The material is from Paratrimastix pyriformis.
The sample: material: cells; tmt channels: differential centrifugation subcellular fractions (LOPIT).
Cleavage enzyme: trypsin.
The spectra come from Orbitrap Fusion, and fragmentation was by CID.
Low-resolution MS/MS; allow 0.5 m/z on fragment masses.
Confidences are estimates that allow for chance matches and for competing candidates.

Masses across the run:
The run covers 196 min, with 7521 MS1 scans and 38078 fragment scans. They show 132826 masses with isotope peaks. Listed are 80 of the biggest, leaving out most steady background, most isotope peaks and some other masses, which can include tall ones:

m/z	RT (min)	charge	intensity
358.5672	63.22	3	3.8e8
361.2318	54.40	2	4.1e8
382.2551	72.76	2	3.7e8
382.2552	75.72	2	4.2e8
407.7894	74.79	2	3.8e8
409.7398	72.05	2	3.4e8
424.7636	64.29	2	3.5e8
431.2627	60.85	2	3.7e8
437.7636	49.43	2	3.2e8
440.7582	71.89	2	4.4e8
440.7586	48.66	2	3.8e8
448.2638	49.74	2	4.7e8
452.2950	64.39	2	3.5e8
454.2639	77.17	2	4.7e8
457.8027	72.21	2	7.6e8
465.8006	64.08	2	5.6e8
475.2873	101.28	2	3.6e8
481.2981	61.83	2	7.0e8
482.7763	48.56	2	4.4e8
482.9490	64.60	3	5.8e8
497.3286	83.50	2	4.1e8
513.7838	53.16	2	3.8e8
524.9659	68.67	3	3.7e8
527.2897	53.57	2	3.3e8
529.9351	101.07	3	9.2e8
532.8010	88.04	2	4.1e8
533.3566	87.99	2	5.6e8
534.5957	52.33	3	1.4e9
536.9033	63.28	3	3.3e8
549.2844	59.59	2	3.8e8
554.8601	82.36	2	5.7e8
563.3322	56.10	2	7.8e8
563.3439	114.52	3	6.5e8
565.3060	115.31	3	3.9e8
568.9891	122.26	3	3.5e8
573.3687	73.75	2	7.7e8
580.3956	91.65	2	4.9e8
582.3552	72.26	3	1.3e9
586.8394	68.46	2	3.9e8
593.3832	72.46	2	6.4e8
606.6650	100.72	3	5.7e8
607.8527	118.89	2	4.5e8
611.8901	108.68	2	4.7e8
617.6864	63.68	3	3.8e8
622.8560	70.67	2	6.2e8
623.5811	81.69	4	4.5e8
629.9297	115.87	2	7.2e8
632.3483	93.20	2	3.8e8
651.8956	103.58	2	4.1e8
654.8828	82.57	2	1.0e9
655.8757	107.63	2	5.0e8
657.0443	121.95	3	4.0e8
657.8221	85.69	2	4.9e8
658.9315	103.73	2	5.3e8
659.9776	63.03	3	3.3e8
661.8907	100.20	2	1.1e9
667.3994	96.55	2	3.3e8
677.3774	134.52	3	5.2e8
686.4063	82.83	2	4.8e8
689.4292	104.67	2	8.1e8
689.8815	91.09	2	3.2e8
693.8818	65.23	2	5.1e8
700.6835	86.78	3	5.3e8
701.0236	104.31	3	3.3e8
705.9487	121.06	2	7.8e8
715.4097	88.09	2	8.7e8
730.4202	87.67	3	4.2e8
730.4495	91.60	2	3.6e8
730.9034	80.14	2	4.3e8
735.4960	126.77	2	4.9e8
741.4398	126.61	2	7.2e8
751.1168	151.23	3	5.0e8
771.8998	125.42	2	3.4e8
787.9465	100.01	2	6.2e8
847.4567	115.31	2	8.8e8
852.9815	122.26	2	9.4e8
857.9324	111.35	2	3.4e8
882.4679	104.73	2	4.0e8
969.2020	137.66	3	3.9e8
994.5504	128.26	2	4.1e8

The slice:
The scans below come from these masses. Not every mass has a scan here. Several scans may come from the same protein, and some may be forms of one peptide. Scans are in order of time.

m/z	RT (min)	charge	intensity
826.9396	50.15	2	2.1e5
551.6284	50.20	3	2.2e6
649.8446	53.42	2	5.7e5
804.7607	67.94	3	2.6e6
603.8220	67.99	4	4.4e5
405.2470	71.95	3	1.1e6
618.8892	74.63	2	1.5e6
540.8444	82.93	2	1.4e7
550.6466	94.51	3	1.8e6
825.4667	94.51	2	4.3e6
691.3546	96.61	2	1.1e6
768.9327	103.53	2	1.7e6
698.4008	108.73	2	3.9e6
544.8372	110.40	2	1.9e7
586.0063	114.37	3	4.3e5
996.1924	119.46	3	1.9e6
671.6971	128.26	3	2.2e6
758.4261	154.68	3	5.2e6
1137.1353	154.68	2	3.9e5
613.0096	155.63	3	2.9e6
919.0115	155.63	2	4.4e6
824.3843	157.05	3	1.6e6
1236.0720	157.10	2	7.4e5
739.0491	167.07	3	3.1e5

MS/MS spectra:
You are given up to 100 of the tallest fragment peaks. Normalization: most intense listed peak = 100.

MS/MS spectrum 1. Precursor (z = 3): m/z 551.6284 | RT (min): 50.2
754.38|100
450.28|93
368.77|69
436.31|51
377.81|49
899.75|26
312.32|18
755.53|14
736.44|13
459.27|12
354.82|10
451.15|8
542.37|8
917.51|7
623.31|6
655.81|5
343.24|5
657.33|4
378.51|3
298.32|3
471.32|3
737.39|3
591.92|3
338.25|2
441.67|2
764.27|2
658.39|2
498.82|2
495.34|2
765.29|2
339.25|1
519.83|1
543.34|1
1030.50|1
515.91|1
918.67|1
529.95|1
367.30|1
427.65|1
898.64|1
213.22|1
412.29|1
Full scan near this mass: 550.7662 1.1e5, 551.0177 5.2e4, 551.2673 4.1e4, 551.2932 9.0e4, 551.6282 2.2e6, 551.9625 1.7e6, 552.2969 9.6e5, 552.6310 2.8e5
Leading candidate: (tmt)-HAGQLYPDAQPAR, probability 99%
Source protein: TPR-like protein (PAPYR_1346, A0ABQ8USR8)
Peaks accounted for: 343.24 (y3), 471.32 (y4), 542.37 (y5), 657.33 (y6), 754.38 (y7), 377.81 (y7 2+), 917.51 (y8), 459.27 (y8 2+), 367.30 (b1), 495.34 (b3), 623.31 (b4), 312.32 (b4 2+), 736.44 (b5), 368.77 (b5 2+), 450.28 (b6 2+), 498.82 (b7 2+), 591.92 (b9 2+), 655.81 (b10 2+), 543.34 (y5 isotope), 658.39 (y6 isotope), 755.53 (y7 isotope), 918.67 (y8 isotope)

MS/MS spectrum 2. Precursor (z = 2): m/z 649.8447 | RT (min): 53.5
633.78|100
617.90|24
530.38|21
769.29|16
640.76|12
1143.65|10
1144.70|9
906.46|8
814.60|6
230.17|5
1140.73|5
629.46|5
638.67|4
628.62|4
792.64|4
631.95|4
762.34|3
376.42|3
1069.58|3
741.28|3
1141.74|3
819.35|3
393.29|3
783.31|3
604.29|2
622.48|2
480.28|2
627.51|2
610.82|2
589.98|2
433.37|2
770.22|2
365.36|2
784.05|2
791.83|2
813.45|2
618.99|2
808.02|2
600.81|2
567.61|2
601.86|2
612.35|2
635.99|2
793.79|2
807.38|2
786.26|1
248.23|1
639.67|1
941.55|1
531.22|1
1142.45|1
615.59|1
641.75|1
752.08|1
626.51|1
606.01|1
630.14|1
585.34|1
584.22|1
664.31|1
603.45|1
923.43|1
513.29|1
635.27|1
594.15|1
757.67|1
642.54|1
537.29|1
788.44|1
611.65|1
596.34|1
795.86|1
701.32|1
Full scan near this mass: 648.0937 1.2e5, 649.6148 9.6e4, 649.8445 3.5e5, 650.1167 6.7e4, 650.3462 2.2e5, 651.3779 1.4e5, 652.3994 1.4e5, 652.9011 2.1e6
Leading candidate: (tmt)-YSC(cam)EPGK(tmt), probability 99%
Source protein: Defective in cullin neddylation protein (PAPYR_403, A0ABQ8UZF0)
Peaks accounted for: 376.42 (y1), 433.37 (y2), 530.38 (y3), 819.35 (y5), 906.46 (y6), 393.29 (b1), 480.28 (b2), 769.29 (b4), 622.48 (b3-H2O), 365.36 (a1), 741.28 (a4), 640.76 (parent-H2O 2+), 531.22 (y3 isotope), 770.22 (b4 isotope)

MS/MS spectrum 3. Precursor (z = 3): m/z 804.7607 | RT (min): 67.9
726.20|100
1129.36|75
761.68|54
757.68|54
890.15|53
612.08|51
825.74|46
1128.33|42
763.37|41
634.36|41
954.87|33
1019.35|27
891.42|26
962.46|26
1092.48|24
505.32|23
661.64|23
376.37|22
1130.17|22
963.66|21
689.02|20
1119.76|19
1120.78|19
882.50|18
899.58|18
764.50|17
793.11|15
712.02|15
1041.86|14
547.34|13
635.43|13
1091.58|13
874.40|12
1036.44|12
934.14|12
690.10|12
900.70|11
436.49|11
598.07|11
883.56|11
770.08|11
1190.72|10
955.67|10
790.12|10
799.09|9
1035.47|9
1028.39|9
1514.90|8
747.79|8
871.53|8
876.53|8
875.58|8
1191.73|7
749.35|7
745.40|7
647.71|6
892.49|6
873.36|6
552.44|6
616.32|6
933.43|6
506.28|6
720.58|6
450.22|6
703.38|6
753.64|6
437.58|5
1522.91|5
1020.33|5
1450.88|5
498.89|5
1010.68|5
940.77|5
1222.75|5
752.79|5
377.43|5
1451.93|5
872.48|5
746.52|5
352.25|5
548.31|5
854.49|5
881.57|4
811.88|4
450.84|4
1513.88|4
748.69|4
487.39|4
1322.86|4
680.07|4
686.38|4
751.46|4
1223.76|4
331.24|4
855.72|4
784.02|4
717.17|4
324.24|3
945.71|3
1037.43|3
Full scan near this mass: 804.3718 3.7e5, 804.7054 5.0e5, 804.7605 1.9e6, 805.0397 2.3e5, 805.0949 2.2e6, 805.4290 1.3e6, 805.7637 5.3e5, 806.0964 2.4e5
Leading candidate: (tmt)-TSERPVPPEVEAQEEEK(tmt), probability 99%
Source protein: TPR-like protein (PAPYR_1346, A0ABQ8USR8)
Peaks accounted for: 376.37 (y1), 505.32 (y2), 634.36 (y3), 763.37 (y4), 891.42 (y5), 962.46 (y6), 1091.58 (y7), 1190.72 (y8), 1513.88 (y11), 757.68 (y11 2+), 933.43 (y14 2+), 1041.86 (y16 2+), 331.24 (b1), 703.38 (b4), 352.25 (b4 2+), 899.58 (b6), 450.22 (b6 2+), 498.89 (b7 2+), 1222.75 (b9), 612.08 (b9 2+), 661.64 (b10 2+), 1450.88 (b11), 726.20 (b11 2+), 761.68 (b12 2+), 825.74 (b13 2+), 890.15 (b14 2+), 954.87 (b15 2+), 1019.35 (b16 2+), 487.39 (y2-H2O), 616.32 (y3-H2O), 745.40 (y4-H2O), 873.36 (y5-H2O), 874.40 (y5-NH3), 686.38 (b4-NH3), 882.50 (b6-NH3), 871.53 (a6), 547.34 (b3 or b8 2+), 799.09 (parent-H2O 3+), 377.43 (y1 isotope), 506.28 (y2 isotope), 635.43 (y3 isotope), 764.50 (y4 isotope), 875.58 (y5-NH3 isotope), 883.56 (b6-NH3 isotope), 892.49 (y5 isotope), 900.70 (b6 isotope), 1191.73 (y8 isotope), 1223.76 (b9 isotope), 1451.93 (b11 isotope)

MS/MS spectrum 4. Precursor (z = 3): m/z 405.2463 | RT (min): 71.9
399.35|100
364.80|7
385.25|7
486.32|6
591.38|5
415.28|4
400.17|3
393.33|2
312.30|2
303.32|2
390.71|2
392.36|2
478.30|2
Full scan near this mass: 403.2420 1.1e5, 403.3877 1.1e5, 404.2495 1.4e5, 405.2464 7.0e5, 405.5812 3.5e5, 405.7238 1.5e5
Leading candidate: (tmt)-TFLHTPLR, probability 99%
Source protein: Uncharacterized protein (PAPYR_9619, A0ABQ8U816)
Peaks accounted for: 385.25 (y3), 486.32 (y4), 312.30 (y5 2+), 478.30 (b2), 591.38 (b3), 364.80 (b4 2+), 415.28 (b5 2+), 399.35 (parent-H2O 3+)

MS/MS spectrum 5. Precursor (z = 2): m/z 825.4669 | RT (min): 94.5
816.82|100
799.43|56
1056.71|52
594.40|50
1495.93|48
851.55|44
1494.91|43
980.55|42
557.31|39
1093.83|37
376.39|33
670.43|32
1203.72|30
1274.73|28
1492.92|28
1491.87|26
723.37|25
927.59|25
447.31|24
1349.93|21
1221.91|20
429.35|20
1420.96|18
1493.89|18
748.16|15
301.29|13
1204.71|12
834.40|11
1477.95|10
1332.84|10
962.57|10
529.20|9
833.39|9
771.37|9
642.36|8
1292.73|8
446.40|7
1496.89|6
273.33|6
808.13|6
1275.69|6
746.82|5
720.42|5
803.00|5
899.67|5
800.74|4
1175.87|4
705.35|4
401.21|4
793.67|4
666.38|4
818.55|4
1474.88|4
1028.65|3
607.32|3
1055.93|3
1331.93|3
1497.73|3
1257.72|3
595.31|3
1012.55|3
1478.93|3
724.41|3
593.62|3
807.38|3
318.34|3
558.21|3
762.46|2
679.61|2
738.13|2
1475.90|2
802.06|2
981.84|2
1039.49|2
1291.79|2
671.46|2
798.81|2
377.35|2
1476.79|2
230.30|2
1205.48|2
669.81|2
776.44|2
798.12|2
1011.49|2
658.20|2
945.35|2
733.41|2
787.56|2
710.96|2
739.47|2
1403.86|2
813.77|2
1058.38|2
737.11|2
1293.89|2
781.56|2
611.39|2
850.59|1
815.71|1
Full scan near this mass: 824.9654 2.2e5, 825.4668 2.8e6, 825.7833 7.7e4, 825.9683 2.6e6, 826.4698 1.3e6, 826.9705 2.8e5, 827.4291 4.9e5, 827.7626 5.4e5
Leading candidate: (tmt)-AQQLEQEFAK(tmt), probability 99%
Source protein: Defective in cullin neddylation protein (PAPYR_403, A0ABQ8UZF0)
Peaks accounted for: 376.39 (y1), 447.31 (y2), 594.40 (y3), 723.37 (y4), 851.55 (y5), 980.55 (y6), 1093.83 (y7), 1221.91 (y8), 1349.93 (y9), 301.29 (b1), 429.35 (b2), 557.31 (b3), 670.43 (b4), 799.43 (b5), 927.59 (b6), 1056.71 (b7), 1203.72 (b8), 1274.73 (b9), 705.35 (y4-H2O), 834.40 (y5-NH3), 962.57 (y6-H2O), 1331.93 (y9-H2O), 1332.84 (y9-NH3), 1039.49 (b7-NH3), 1257.72 (b9-NH3), 273.33 (a1), 401.21 (a2), 529.20 (a3), 642.36 (a4), 899.67 (a6), 1028.65 (a7), 816.82 (parent-H2O 2+), 377.35 (y1 isotope), 558.21 (b3 isotope), 595.31 (y3 isotope), 671.46 (b4 isotope), 724.41 (y4 isotope), 1204.71 (b8 isotope), 1275.69 (b9 isotope)

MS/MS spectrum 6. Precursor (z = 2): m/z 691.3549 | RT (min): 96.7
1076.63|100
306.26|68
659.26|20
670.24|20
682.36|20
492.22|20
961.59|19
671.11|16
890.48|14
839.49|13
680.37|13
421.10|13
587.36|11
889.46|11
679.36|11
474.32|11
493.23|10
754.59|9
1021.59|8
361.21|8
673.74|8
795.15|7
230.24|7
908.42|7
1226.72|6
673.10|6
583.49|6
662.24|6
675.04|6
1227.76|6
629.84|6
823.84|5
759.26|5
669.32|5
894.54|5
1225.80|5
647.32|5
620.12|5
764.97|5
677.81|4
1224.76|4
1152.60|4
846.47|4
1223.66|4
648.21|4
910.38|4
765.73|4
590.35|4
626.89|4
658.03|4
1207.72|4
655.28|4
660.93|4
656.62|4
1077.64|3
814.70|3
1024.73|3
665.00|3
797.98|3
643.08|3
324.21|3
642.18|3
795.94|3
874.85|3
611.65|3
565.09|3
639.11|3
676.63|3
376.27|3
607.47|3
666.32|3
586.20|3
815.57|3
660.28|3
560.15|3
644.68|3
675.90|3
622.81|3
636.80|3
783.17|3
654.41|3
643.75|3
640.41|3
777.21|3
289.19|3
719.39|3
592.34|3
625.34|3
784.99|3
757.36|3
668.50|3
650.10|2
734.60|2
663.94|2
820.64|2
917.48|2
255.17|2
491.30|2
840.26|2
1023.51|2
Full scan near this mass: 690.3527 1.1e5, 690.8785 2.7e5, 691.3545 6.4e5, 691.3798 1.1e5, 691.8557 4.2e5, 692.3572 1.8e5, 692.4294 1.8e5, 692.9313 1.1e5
Leading candidate: (tmt)-MLLTASDDMR, probability 99%
Source protein: WD repeat protein 61 (PAPYR_2648, A0ABQ8UQR9)
Peaks accounted for: 306.26 (y2), 421.10 (y3), 908.42 (y8), 1021.59 (y9), 361.21 (b1), 474.32 (b2), 587.36 (b3), 846.47 (b6), 961.59 (b7), 1076.63 (b8), 1207.72 (b9), 289.19 (y2-NH3), 890.48 (y8-H2O), 670.24 (b4-H2O), 682.36 (parent-H2O 2+), 1077.64 (b8 isotope)

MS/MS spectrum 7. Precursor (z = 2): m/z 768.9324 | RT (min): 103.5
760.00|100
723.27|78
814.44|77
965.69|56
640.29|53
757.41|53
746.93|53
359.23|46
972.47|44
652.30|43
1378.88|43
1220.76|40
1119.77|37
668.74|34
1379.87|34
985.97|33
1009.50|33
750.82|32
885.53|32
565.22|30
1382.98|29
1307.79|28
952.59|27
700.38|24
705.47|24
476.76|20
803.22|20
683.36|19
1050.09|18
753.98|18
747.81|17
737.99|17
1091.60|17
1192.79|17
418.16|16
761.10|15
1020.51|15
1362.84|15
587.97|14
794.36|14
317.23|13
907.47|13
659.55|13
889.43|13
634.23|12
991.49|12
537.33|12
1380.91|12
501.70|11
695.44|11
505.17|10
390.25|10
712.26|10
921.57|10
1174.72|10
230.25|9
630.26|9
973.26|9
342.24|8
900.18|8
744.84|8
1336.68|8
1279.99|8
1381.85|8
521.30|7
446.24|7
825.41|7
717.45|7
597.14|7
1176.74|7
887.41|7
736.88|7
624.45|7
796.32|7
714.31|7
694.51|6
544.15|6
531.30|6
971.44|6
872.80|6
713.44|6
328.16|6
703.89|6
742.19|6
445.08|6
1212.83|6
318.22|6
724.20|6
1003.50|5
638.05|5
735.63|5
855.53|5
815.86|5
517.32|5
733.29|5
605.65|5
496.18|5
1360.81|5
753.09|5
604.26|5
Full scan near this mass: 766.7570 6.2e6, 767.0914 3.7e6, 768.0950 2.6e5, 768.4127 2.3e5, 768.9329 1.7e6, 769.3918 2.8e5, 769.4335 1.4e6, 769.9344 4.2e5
Leading candidate: (tmt)-STFSAPSLATIGR, probability 99%
Source protein: Uncharacterized protein (PAPYR_7833, A0ABQ8UBZ2)
Peaks accounted for: 446.24 (y4), 517.32 (y5), 630.26 (y6), 717.45 (y7), 359.23 (y7 2+), 814.44 (y8), 885.53 (y9), 972.47 (y10), 1119.77 (y11), 1220.76 (y12), 317.23 (b1), 418.16 (b2), 565.22 (b3), 652.30 (b4), 723.27 (b5), 907.47 (b7), 1020.51 (b8), 1091.60 (b9), 1192.79 (b10), 1362.84 (b12), 328.16 (y3-NH3), 700.38 (y7-NH3), 796.32 (y8-H2O), 634.23 (b4-H2O), 705.47 (b5-H2O), 889.43 (b7-H2O), 1174.72 (b10-H2O), 390.25 (a2), 537.33 (a3), 624.45 (a4), 695.44 (a5), 760.00 (parent-H2O 2+), 724.20 (b5 isotope)

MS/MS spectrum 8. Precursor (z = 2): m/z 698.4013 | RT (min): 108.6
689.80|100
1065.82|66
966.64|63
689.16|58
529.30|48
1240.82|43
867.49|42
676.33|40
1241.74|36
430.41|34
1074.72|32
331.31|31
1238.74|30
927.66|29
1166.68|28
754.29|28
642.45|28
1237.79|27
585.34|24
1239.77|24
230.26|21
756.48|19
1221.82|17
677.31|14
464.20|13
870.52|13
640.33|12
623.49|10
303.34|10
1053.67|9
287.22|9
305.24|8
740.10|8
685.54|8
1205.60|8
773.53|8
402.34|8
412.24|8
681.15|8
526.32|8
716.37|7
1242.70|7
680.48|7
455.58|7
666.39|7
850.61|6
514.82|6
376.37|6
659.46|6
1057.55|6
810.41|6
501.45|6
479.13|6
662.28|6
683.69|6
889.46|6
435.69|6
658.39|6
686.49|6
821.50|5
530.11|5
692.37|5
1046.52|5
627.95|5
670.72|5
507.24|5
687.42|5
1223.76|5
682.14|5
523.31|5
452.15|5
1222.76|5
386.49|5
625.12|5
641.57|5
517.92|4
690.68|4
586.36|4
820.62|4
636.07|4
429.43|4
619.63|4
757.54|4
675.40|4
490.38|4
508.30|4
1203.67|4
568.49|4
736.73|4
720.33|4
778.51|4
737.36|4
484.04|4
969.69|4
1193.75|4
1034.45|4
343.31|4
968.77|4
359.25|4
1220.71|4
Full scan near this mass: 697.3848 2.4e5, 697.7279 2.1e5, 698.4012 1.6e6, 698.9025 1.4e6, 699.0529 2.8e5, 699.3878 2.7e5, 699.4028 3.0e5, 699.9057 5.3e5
Leading candidate: (tmt)-TVVLNNGFFR, probability 99%
Source protein: Defective in cullin neddylation protein (PAPYR_403, A0ABQ8UZF0)
Peaks accounted for: 526.32 (y4), 640.33 (y5), 867.49 (y7), 966.64 (y8), 1065.82 (y9), 331.31 (b1), 430.41 (b2), 529.30 (b3), 642.45 (b4), 756.48 (b5), 870.52 (b6), 927.66 (b7), 1074.72 (b8), 1221.82 (b9), 305.24 (y2-NH3), 1203.67 (b9-H2O), 303.34 (a1), 402.34 (a2), 501.45 (a3), 1193.75 (a9), 689.80 (parent-H2O 2+), 530.11 (b3 isotope), 757.54 (b5 isotope), 1222.76 (b9 isotope)

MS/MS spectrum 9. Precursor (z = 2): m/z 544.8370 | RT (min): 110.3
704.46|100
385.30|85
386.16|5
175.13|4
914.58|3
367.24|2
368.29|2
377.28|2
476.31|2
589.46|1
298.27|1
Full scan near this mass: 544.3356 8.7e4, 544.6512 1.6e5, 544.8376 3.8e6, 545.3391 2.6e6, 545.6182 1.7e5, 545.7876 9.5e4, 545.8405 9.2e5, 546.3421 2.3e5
Leading candidate: (tmt)-FVLDPIR, probability 99%
Source protein: Ribosome biogenesis protein BRX1 (PAPYR_2940, A0ABQ8USL6)
Peaks accounted for: 175.13 (y1), 385.30 (y3), 377.28 (b1), 476.31 (b2), 589.46 (b3), 704.46 (b4), 914.58 (b6), 367.24 (y3-H2O), 386.16 (y3 isotope)

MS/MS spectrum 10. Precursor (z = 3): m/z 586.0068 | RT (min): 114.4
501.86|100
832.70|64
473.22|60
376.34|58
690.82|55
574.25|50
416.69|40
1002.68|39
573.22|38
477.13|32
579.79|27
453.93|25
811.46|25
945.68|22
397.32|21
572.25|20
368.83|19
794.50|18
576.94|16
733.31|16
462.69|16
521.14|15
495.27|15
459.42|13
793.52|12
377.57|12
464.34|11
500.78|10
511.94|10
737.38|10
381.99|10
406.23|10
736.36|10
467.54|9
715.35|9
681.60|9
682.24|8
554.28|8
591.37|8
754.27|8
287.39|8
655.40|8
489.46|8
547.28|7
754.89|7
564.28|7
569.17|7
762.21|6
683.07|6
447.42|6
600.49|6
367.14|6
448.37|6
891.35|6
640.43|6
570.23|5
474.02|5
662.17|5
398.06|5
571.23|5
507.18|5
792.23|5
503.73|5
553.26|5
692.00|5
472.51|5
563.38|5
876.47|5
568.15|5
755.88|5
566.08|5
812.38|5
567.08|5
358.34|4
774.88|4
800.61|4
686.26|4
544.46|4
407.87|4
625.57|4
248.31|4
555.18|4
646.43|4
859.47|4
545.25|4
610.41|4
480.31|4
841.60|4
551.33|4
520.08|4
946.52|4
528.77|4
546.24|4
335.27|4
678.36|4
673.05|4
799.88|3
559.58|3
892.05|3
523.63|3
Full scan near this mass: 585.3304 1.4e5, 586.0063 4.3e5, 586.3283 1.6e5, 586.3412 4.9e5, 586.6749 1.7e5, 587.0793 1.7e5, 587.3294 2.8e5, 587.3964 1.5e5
Leading candidate: (tmt)-FVGEAVLGYNTK(tmt), probability 99%
Source protein: Uncharacterized protein (PAPYR_7833, A0ABQ8UBZ2)
Peaks accounted for: 376.34 (y1), 477.13 (y2), 591.37 (y3), 754.27 (y4), 811.46 (y5), 462.69 (y6 2+), 733.31 (b5), 832.70 (b6), 416.69 (b6 2+), 945.68 (b7), 473.22 (b7 2+), 1002.68 (b8), 501.86 (b8 2+), 737.38 (y4-NH3), 793.52 (y5-H2O), 794.50 (y5-NH3), 453.93 (y6-H2O 2+), 464.34 (b7-H2O 2+), 690.82 (y11 2+ or b11 2+), 812.38 (y5 isotope), 946.52 (b7 isotope)

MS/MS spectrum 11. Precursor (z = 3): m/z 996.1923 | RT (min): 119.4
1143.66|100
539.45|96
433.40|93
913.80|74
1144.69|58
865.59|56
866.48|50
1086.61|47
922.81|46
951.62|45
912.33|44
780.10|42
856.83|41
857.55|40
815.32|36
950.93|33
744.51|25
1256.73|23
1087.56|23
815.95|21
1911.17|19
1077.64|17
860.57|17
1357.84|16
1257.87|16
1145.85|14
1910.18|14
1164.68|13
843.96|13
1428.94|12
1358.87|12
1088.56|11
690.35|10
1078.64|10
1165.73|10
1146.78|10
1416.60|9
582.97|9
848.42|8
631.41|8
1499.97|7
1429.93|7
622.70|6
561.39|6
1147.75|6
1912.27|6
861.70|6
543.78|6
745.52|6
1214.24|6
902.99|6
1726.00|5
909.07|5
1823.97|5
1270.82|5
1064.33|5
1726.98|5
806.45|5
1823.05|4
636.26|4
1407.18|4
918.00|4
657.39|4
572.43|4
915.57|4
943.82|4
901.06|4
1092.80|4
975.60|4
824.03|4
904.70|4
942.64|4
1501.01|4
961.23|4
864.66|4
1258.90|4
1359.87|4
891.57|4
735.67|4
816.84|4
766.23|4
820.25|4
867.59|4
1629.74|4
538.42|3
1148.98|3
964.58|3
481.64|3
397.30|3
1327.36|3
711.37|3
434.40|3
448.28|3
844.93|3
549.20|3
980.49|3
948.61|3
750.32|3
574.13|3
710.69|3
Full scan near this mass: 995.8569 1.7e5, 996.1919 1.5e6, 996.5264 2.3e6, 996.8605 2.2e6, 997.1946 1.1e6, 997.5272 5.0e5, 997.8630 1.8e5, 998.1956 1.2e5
Leading candidate: (tmt)-YK(tmt)DPDSPPEAATIGPEGIELLC(cam)R, probability 99%
Source protein: Defective in cullin neddylation protein (PAPYR_403, A0ABQ8UZF0)
Peaks accounted for: 448.28 (y3), 561.39 (y4), 690.35 (y5), 860.57 (y7), 1086.61 (y9), 1143.66 (y10), 572.43 (y10 2+), 1256.73 (y11), 1357.84 (y12), 1428.94 (y13), 1499.97 (y14), 1726.00 (y16), 1823.05 (y17), 912.33 (y17 2+), 1910.18 (y18), 865.59 (b3), 433.40 (b3 2+), 1077.64 (b5), 539.45 (b5 2+), 1164.68 (b6), 582.97 (b6 2+), 631.41 (b7 2+), 744.51 (b9 2+), 780.10 (b10 2+), 922.81 (b13 2+), 950.93 (b14 2+), 1064.33 (b16 2+), 1092.80 (b17 2+), 913.80 (b13-H2O 2+), 815.32 (y15 2+ or b11 2+), 861.70 (y7 isotope), 1078.64 (b5 isotope), 1087.56 (y9 isotope), 1144.69 (y10 isotope), 1165.73 (b6 isotope), 1257.87 (y11 isotope), 1429.93 (y13 isotope), 1501.01 (y14 isotope), 1726.98 (y16 isotope), 1823.97 (y17 isotope), 1911.17 (y18 isotope)

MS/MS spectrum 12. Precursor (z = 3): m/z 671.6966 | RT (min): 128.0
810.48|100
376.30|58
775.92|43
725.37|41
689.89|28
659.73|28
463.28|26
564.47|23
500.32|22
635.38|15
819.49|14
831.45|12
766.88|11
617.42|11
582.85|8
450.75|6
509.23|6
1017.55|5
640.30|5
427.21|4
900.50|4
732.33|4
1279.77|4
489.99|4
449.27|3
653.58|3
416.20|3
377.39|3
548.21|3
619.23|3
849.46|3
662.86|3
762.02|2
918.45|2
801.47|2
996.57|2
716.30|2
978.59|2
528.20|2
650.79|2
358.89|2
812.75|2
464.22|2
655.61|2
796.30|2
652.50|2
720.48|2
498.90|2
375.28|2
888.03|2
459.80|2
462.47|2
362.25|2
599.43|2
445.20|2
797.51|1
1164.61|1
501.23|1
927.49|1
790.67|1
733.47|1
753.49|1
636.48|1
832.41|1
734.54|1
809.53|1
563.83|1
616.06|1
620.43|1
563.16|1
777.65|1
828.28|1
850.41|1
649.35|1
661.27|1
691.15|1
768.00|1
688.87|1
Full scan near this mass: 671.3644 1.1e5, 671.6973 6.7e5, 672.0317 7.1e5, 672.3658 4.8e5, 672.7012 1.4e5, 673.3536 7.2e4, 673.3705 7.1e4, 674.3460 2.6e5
Leading candidate: (tmt)-GAMDGAVSVFDVATSK(tmt), probability 99%
Source protein: WD repeat protein 61 (PAPYR_2648, A0ABQ8UQR9)
Peaks accounted for: 376.30 (y1), 463.28 (y2), 564.47 (y3), 635.38 (y4), 849.46 (y6), 996.57 (y7), 732.33 (b6), 831.45 (b7), 918.45 (b8), 1017.55 (b9), 509.23 (b9 2+), 1279.77 (b11), 640.30 (b11 2+), 689.89 (b12 2+), 725.37 (b13 2+), 775.92 (b14 2+), 617.42 (y4-H2O), 978.59 (y7-H2O), 900.50 (b8-H2O), 450.75 (b8-H2O 2+), 500.32 (b9-H2O 2+), 766.88 (b14-H2O 2+), 810.48 (b15-H2O 2+), 582.85 (b10 2+ or y9-H2O 2+), 819.49 (b15 2+ or y14-H2O 2+), 377.39 (y1 isotope), 464.22 (y2 isotope), 636.48 (y4 isotope), 733.47 (b6 isotope), 832.41 (b7 isotope), 850.41 (y6 isotope)

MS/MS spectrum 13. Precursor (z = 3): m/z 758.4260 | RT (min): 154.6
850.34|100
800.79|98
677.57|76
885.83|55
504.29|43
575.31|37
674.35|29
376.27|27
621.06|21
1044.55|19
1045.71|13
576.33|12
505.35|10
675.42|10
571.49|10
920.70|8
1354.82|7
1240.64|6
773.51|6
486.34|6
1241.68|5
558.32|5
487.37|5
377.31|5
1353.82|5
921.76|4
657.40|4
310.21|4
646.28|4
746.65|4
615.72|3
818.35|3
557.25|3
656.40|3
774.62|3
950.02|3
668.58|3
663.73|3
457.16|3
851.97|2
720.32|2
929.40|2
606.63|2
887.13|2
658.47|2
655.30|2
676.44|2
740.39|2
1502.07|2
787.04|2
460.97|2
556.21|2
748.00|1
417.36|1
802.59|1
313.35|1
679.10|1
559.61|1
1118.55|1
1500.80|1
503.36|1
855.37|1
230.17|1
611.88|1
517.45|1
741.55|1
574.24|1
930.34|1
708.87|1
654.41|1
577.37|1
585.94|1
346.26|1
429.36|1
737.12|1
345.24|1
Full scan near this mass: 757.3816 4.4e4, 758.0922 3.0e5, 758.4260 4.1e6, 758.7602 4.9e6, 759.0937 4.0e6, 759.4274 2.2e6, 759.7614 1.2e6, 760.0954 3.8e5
Leading candidate: (tmt)-DMGIDPADPVIFVVAQK(tmt), probability 99%
Source protein: Defective in cullin neddylation protein (PAPYR_403, A0ABQ8UZF0)
Peaks accounted for: 376.27 (y1), 504.29 (y2), 575.31 (y3), 674.35 (y4), 773.51 (y5), 920.70 (y6), 615.72 (y9 2+), 646.28 (b4), 929.40 (b7), 1044.55 (b8), 571.49 (b9 2+), 1240.64 (b10), 621.06 (b10 2+), 1353.82 (b11), 677.57 (b11 2+), 1500.80 (b12), 800.79 (b13 2+), 850.34 (b14 2+), 885.83 (b15 2+), 486.34 (y2-H2O), 656.40 (y4-H2O), 657.40 (y4-NH3), 668.58 (b11-H2O 2+), 377.31 (y1 isotope), 576.33 (y3 isotope), 658.47 (y4-NH3 isotope), 675.42 (y4 isotope), 774.62 (y5 isotope), 921.76 (y6 isotope), 930.34 (b7 isotope), 1045.71 (b8 isotope), 1241.68 (b10 isotope)

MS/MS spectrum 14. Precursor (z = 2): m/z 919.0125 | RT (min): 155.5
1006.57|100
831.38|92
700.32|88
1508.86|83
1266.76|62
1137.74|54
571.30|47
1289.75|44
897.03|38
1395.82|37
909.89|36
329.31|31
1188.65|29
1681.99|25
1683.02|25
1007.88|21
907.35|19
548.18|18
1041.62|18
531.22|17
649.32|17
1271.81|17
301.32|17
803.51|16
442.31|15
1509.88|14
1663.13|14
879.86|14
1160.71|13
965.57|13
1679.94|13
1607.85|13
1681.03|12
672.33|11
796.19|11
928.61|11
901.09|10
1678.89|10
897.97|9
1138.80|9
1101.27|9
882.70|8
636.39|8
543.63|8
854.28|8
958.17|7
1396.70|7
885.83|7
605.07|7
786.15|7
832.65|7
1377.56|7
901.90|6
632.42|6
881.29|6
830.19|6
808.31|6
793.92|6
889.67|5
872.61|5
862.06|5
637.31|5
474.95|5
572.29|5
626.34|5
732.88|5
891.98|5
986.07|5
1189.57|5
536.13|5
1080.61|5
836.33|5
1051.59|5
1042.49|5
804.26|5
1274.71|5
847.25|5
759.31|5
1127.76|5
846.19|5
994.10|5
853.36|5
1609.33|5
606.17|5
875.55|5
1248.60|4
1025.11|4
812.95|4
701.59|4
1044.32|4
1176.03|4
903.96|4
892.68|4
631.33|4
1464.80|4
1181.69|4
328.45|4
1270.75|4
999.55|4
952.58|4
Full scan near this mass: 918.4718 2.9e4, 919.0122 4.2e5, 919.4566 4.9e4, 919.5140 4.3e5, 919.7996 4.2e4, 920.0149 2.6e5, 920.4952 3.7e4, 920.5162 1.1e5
Leading candidate: (tmt)-VLEEMPLFTPLYR, probability 99%
Source protein: Defective in cullin neddylation protein (PAPYR_403, A0ABQ8UZF0)
Peaks accounted for: 548.18 (y4), 649.32 (y5), 796.19 (y6), 1006.57 (y8), 1137.74 (y9), 1266.76 (y10), 1395.82 (y11), 1508.86 (y12), 329.31 (b1), 442.31 (b2), 571.30 (b3), 700.32 (b4), 831.38 (b5), 928.61 (b6), 1041.62 (b7), 1188.65 (b8), 1289.75 (b9), 1663.13 (b12), 531.22 (y4-NH3), 631.33 (y5-H2O), 632.42 (y5-NH3), 1248.60 (y10-H2O), 1377.56 (y11-H2O), 1271.81 (b9-H2O), 301.32 (a1), 672.33 (a4), 803.51 (a5), 1160.71 (a8), 909.89 (parent-H2O 2+), 572.29 (b3 isotope), 1042.49 (b7 isotope), 1138.80 (y9 isotope), 1189.57 (b8 isotope), 1396.70 (y11 isotope), 1509.88 (y12 isotope)

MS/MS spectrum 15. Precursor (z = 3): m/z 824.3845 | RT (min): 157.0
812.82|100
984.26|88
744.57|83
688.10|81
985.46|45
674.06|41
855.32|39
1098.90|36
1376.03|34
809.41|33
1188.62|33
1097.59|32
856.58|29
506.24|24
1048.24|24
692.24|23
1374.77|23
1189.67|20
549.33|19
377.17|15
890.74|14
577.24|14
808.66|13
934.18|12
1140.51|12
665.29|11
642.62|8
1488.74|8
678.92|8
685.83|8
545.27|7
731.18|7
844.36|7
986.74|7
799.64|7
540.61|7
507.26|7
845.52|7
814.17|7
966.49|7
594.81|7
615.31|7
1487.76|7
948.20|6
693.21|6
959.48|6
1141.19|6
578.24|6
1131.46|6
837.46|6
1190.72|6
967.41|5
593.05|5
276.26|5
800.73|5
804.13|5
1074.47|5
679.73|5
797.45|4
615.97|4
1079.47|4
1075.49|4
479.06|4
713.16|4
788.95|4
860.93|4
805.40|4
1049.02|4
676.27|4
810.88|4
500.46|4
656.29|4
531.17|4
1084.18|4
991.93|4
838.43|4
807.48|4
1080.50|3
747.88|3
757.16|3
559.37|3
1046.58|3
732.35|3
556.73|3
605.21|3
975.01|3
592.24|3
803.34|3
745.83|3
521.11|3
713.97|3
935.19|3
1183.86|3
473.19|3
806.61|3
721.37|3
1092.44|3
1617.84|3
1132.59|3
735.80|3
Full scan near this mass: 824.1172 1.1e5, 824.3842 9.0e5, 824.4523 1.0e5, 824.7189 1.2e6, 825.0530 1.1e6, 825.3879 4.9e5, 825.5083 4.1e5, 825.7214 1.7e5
Leading candidate: (tmt)-WEWLDDGGWIEYDAETTR, probability 99%
Source protein: Defective in cullin neddylation protein (PAPYR_403, A0ABQ8UZF0)
Peaks accounted for: 276.26 (y2), 377.17 (y3), 506.24 (y4), 577.24 (y5), 692.24 (y6), 855.32 (y7), 984.26 (y8), 1097.59 (y9), 549.33 (y9 2+), 642.62 (y10 2+), 545.27 (b2), 844.36 (b4), 959.48 (b5), 1074.47 (b6), 1131.46 (b7), 1188.62 (b8), 1374.77 (b9), 688.10 (b9 2+), 1487.76 (b10), 744.57 (b10 2+), 808.66 (b11 2+), 890.74 (b12 2+), 1048.24 (b15 2+), 1098.90 (b16 2+), 1079.47 (y9-H2O), 1140.51 (b17-H2O 2+ or b17-NH3 2+), 507.26 (y4 isotope), 578.24 (y5 isotope), 693.21 (y6 isotope), 985.46 (y8 isotope), 1080.50 (y9-H2O isotope), 1132.59 (b7 isotope), 1189.67 (b8 isotope)

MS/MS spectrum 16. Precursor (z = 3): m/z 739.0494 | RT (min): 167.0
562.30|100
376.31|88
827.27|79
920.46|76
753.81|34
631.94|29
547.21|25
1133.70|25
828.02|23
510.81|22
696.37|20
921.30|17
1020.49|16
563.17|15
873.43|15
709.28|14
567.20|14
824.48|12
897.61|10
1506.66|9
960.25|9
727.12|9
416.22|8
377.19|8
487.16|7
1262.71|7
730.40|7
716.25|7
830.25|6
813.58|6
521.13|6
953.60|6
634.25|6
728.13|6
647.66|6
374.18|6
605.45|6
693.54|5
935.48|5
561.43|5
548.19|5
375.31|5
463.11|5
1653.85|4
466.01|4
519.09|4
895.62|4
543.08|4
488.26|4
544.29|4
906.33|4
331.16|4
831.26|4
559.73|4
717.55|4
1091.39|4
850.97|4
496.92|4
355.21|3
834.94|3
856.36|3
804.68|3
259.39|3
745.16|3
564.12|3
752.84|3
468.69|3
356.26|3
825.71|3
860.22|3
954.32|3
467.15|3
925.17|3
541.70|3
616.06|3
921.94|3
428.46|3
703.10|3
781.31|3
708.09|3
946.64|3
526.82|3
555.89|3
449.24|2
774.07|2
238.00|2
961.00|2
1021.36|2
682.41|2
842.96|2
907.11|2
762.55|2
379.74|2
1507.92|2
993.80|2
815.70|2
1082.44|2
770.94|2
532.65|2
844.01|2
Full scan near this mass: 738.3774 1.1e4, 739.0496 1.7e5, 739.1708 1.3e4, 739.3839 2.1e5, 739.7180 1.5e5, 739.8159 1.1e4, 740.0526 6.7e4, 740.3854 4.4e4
Leading candidate: not identified

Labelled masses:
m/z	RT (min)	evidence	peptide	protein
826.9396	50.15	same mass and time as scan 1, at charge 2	(tmt)-HAGQLYPDAQPAR	TPR-like protein (A0ABQ8USR8)
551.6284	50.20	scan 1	(tmt)-HAGQLYPDAQPAR	TPR-like protein (A0ABQ8USR8)
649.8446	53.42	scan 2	(tmt)-YSC(cam)EPGK(tmt)	Defective in cullin neddylation protein (A0ABQ8UZF0)
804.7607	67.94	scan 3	(tmt)-TSERPVPPEVEAQEEEK(tmt)	TPR-like protein (A0ABQ8USR8)
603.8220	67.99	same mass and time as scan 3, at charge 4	(tmt)-TSERPVPPEVEAQEEEK(tmt)	TPR-like protein (A0ABQ8USR8)
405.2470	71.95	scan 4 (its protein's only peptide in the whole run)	(tmt)-TFLHTPLR	Uncharacterized protein (A0ABQ8U816) (rests on one peptide)
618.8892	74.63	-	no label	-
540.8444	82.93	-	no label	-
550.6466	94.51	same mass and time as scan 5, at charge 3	(tmt)-AQQLEQEFAK(tmt)	Defective in cullin neddylation protein (A0ABQ8UZF0)
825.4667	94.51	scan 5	(tmt)-AQQLEQEFAK(tmt)	Defective in cullin neddylation protein (A0ABQ8UZF0)
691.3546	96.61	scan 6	(tmt)-MLLTASDDMR	WD repeat protein 61 (A0ABQ8UQR9)
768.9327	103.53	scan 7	(tmt)-STFSAPSLATIGR	Uncharacterized protein (A0ABQ8UBZ2)
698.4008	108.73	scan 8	(tmt)-TVVLNNGFFR	Defective in cullin neddylation protein (A0ABQ8UZF0)
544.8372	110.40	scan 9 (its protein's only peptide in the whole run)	(tmt)-FVLDPIR	Ribosome biogenesis protein BRX1 (A0ABQ8USL6) (rests on one peptide)
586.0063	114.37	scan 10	(tmt)-FVGEAVLGYNTK(tmt)	Uncharacterized protein (A0ABQ8UBZ2)
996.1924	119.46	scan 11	(tmt)-YK(tmt)DPDSPPEAATIGPEGIELLC(cam)R	Defective in cullin neddylation protein (A0ABQ8UZF0)
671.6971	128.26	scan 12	(tmt)-GAMDGAVSVFDVATSK(tmt)	WD repeat protein 61 (A0ABQ8UQR9)
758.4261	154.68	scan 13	(tmt)-DMGIDPADPVIFVVAQK(tmt)	Defective in cullin neddylation protein (A0ABQ8UZF0)
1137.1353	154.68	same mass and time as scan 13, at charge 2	(tmt)-DMGIDPADPVIFVVAQK(tmt)	Defective in cullin neddylation protein (A0ABQ8UZF0)
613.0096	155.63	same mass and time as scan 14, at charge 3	(tmt)-VLEEMPLFTPLYR	Defective in cullin neddylation protein (A0ABQ8UZF0)
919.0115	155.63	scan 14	(tmt)-VLEEMPLFTPLYR	Defective in cullin neddylation protein (A0ABQ8UZF0)
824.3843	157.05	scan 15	(tmt)-WEWLDDGGWIEYDAETTR	Defective in cullin neddylation protein (A0ABQ8UZF0)
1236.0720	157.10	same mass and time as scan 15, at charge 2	(tmt)-WEWLDDGGWIEYDAETTR	Defective in cullin neddylation protein (A0ABQ8UZF0)
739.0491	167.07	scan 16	no label	-

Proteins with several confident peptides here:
- Scans 1 and 3: 2 peptides of TPR-like protein (PAPYR_1346, A0ABQ8USR8). These scans cover residues 7-23 and 417-429 of its 458 residues.
- Scans 2, 5, 8, 11, 13, 14 and 15: 7 peptides of Defective in cullin neddylation protein (PAPYR_403, A0ABQ8UZF0). These scans cover residues 7-24, 36-45, 86-135, 174-186 and 191-197 of its 288 residues.
- Scans 6 and 12: 2 peptides of WD repeat protein 61 (PAPYR_2648, A0ABQ8UQR9). These scans cover residues 168-183 and 206-215 of its 305 residues.
- Scans 7 and 10: 2 peptides of Uncharacterized protein (PAPYR_7833, A0ABQ8UBZ2). These scans cover residues 208-219 and 360-372 of its 1561 residues.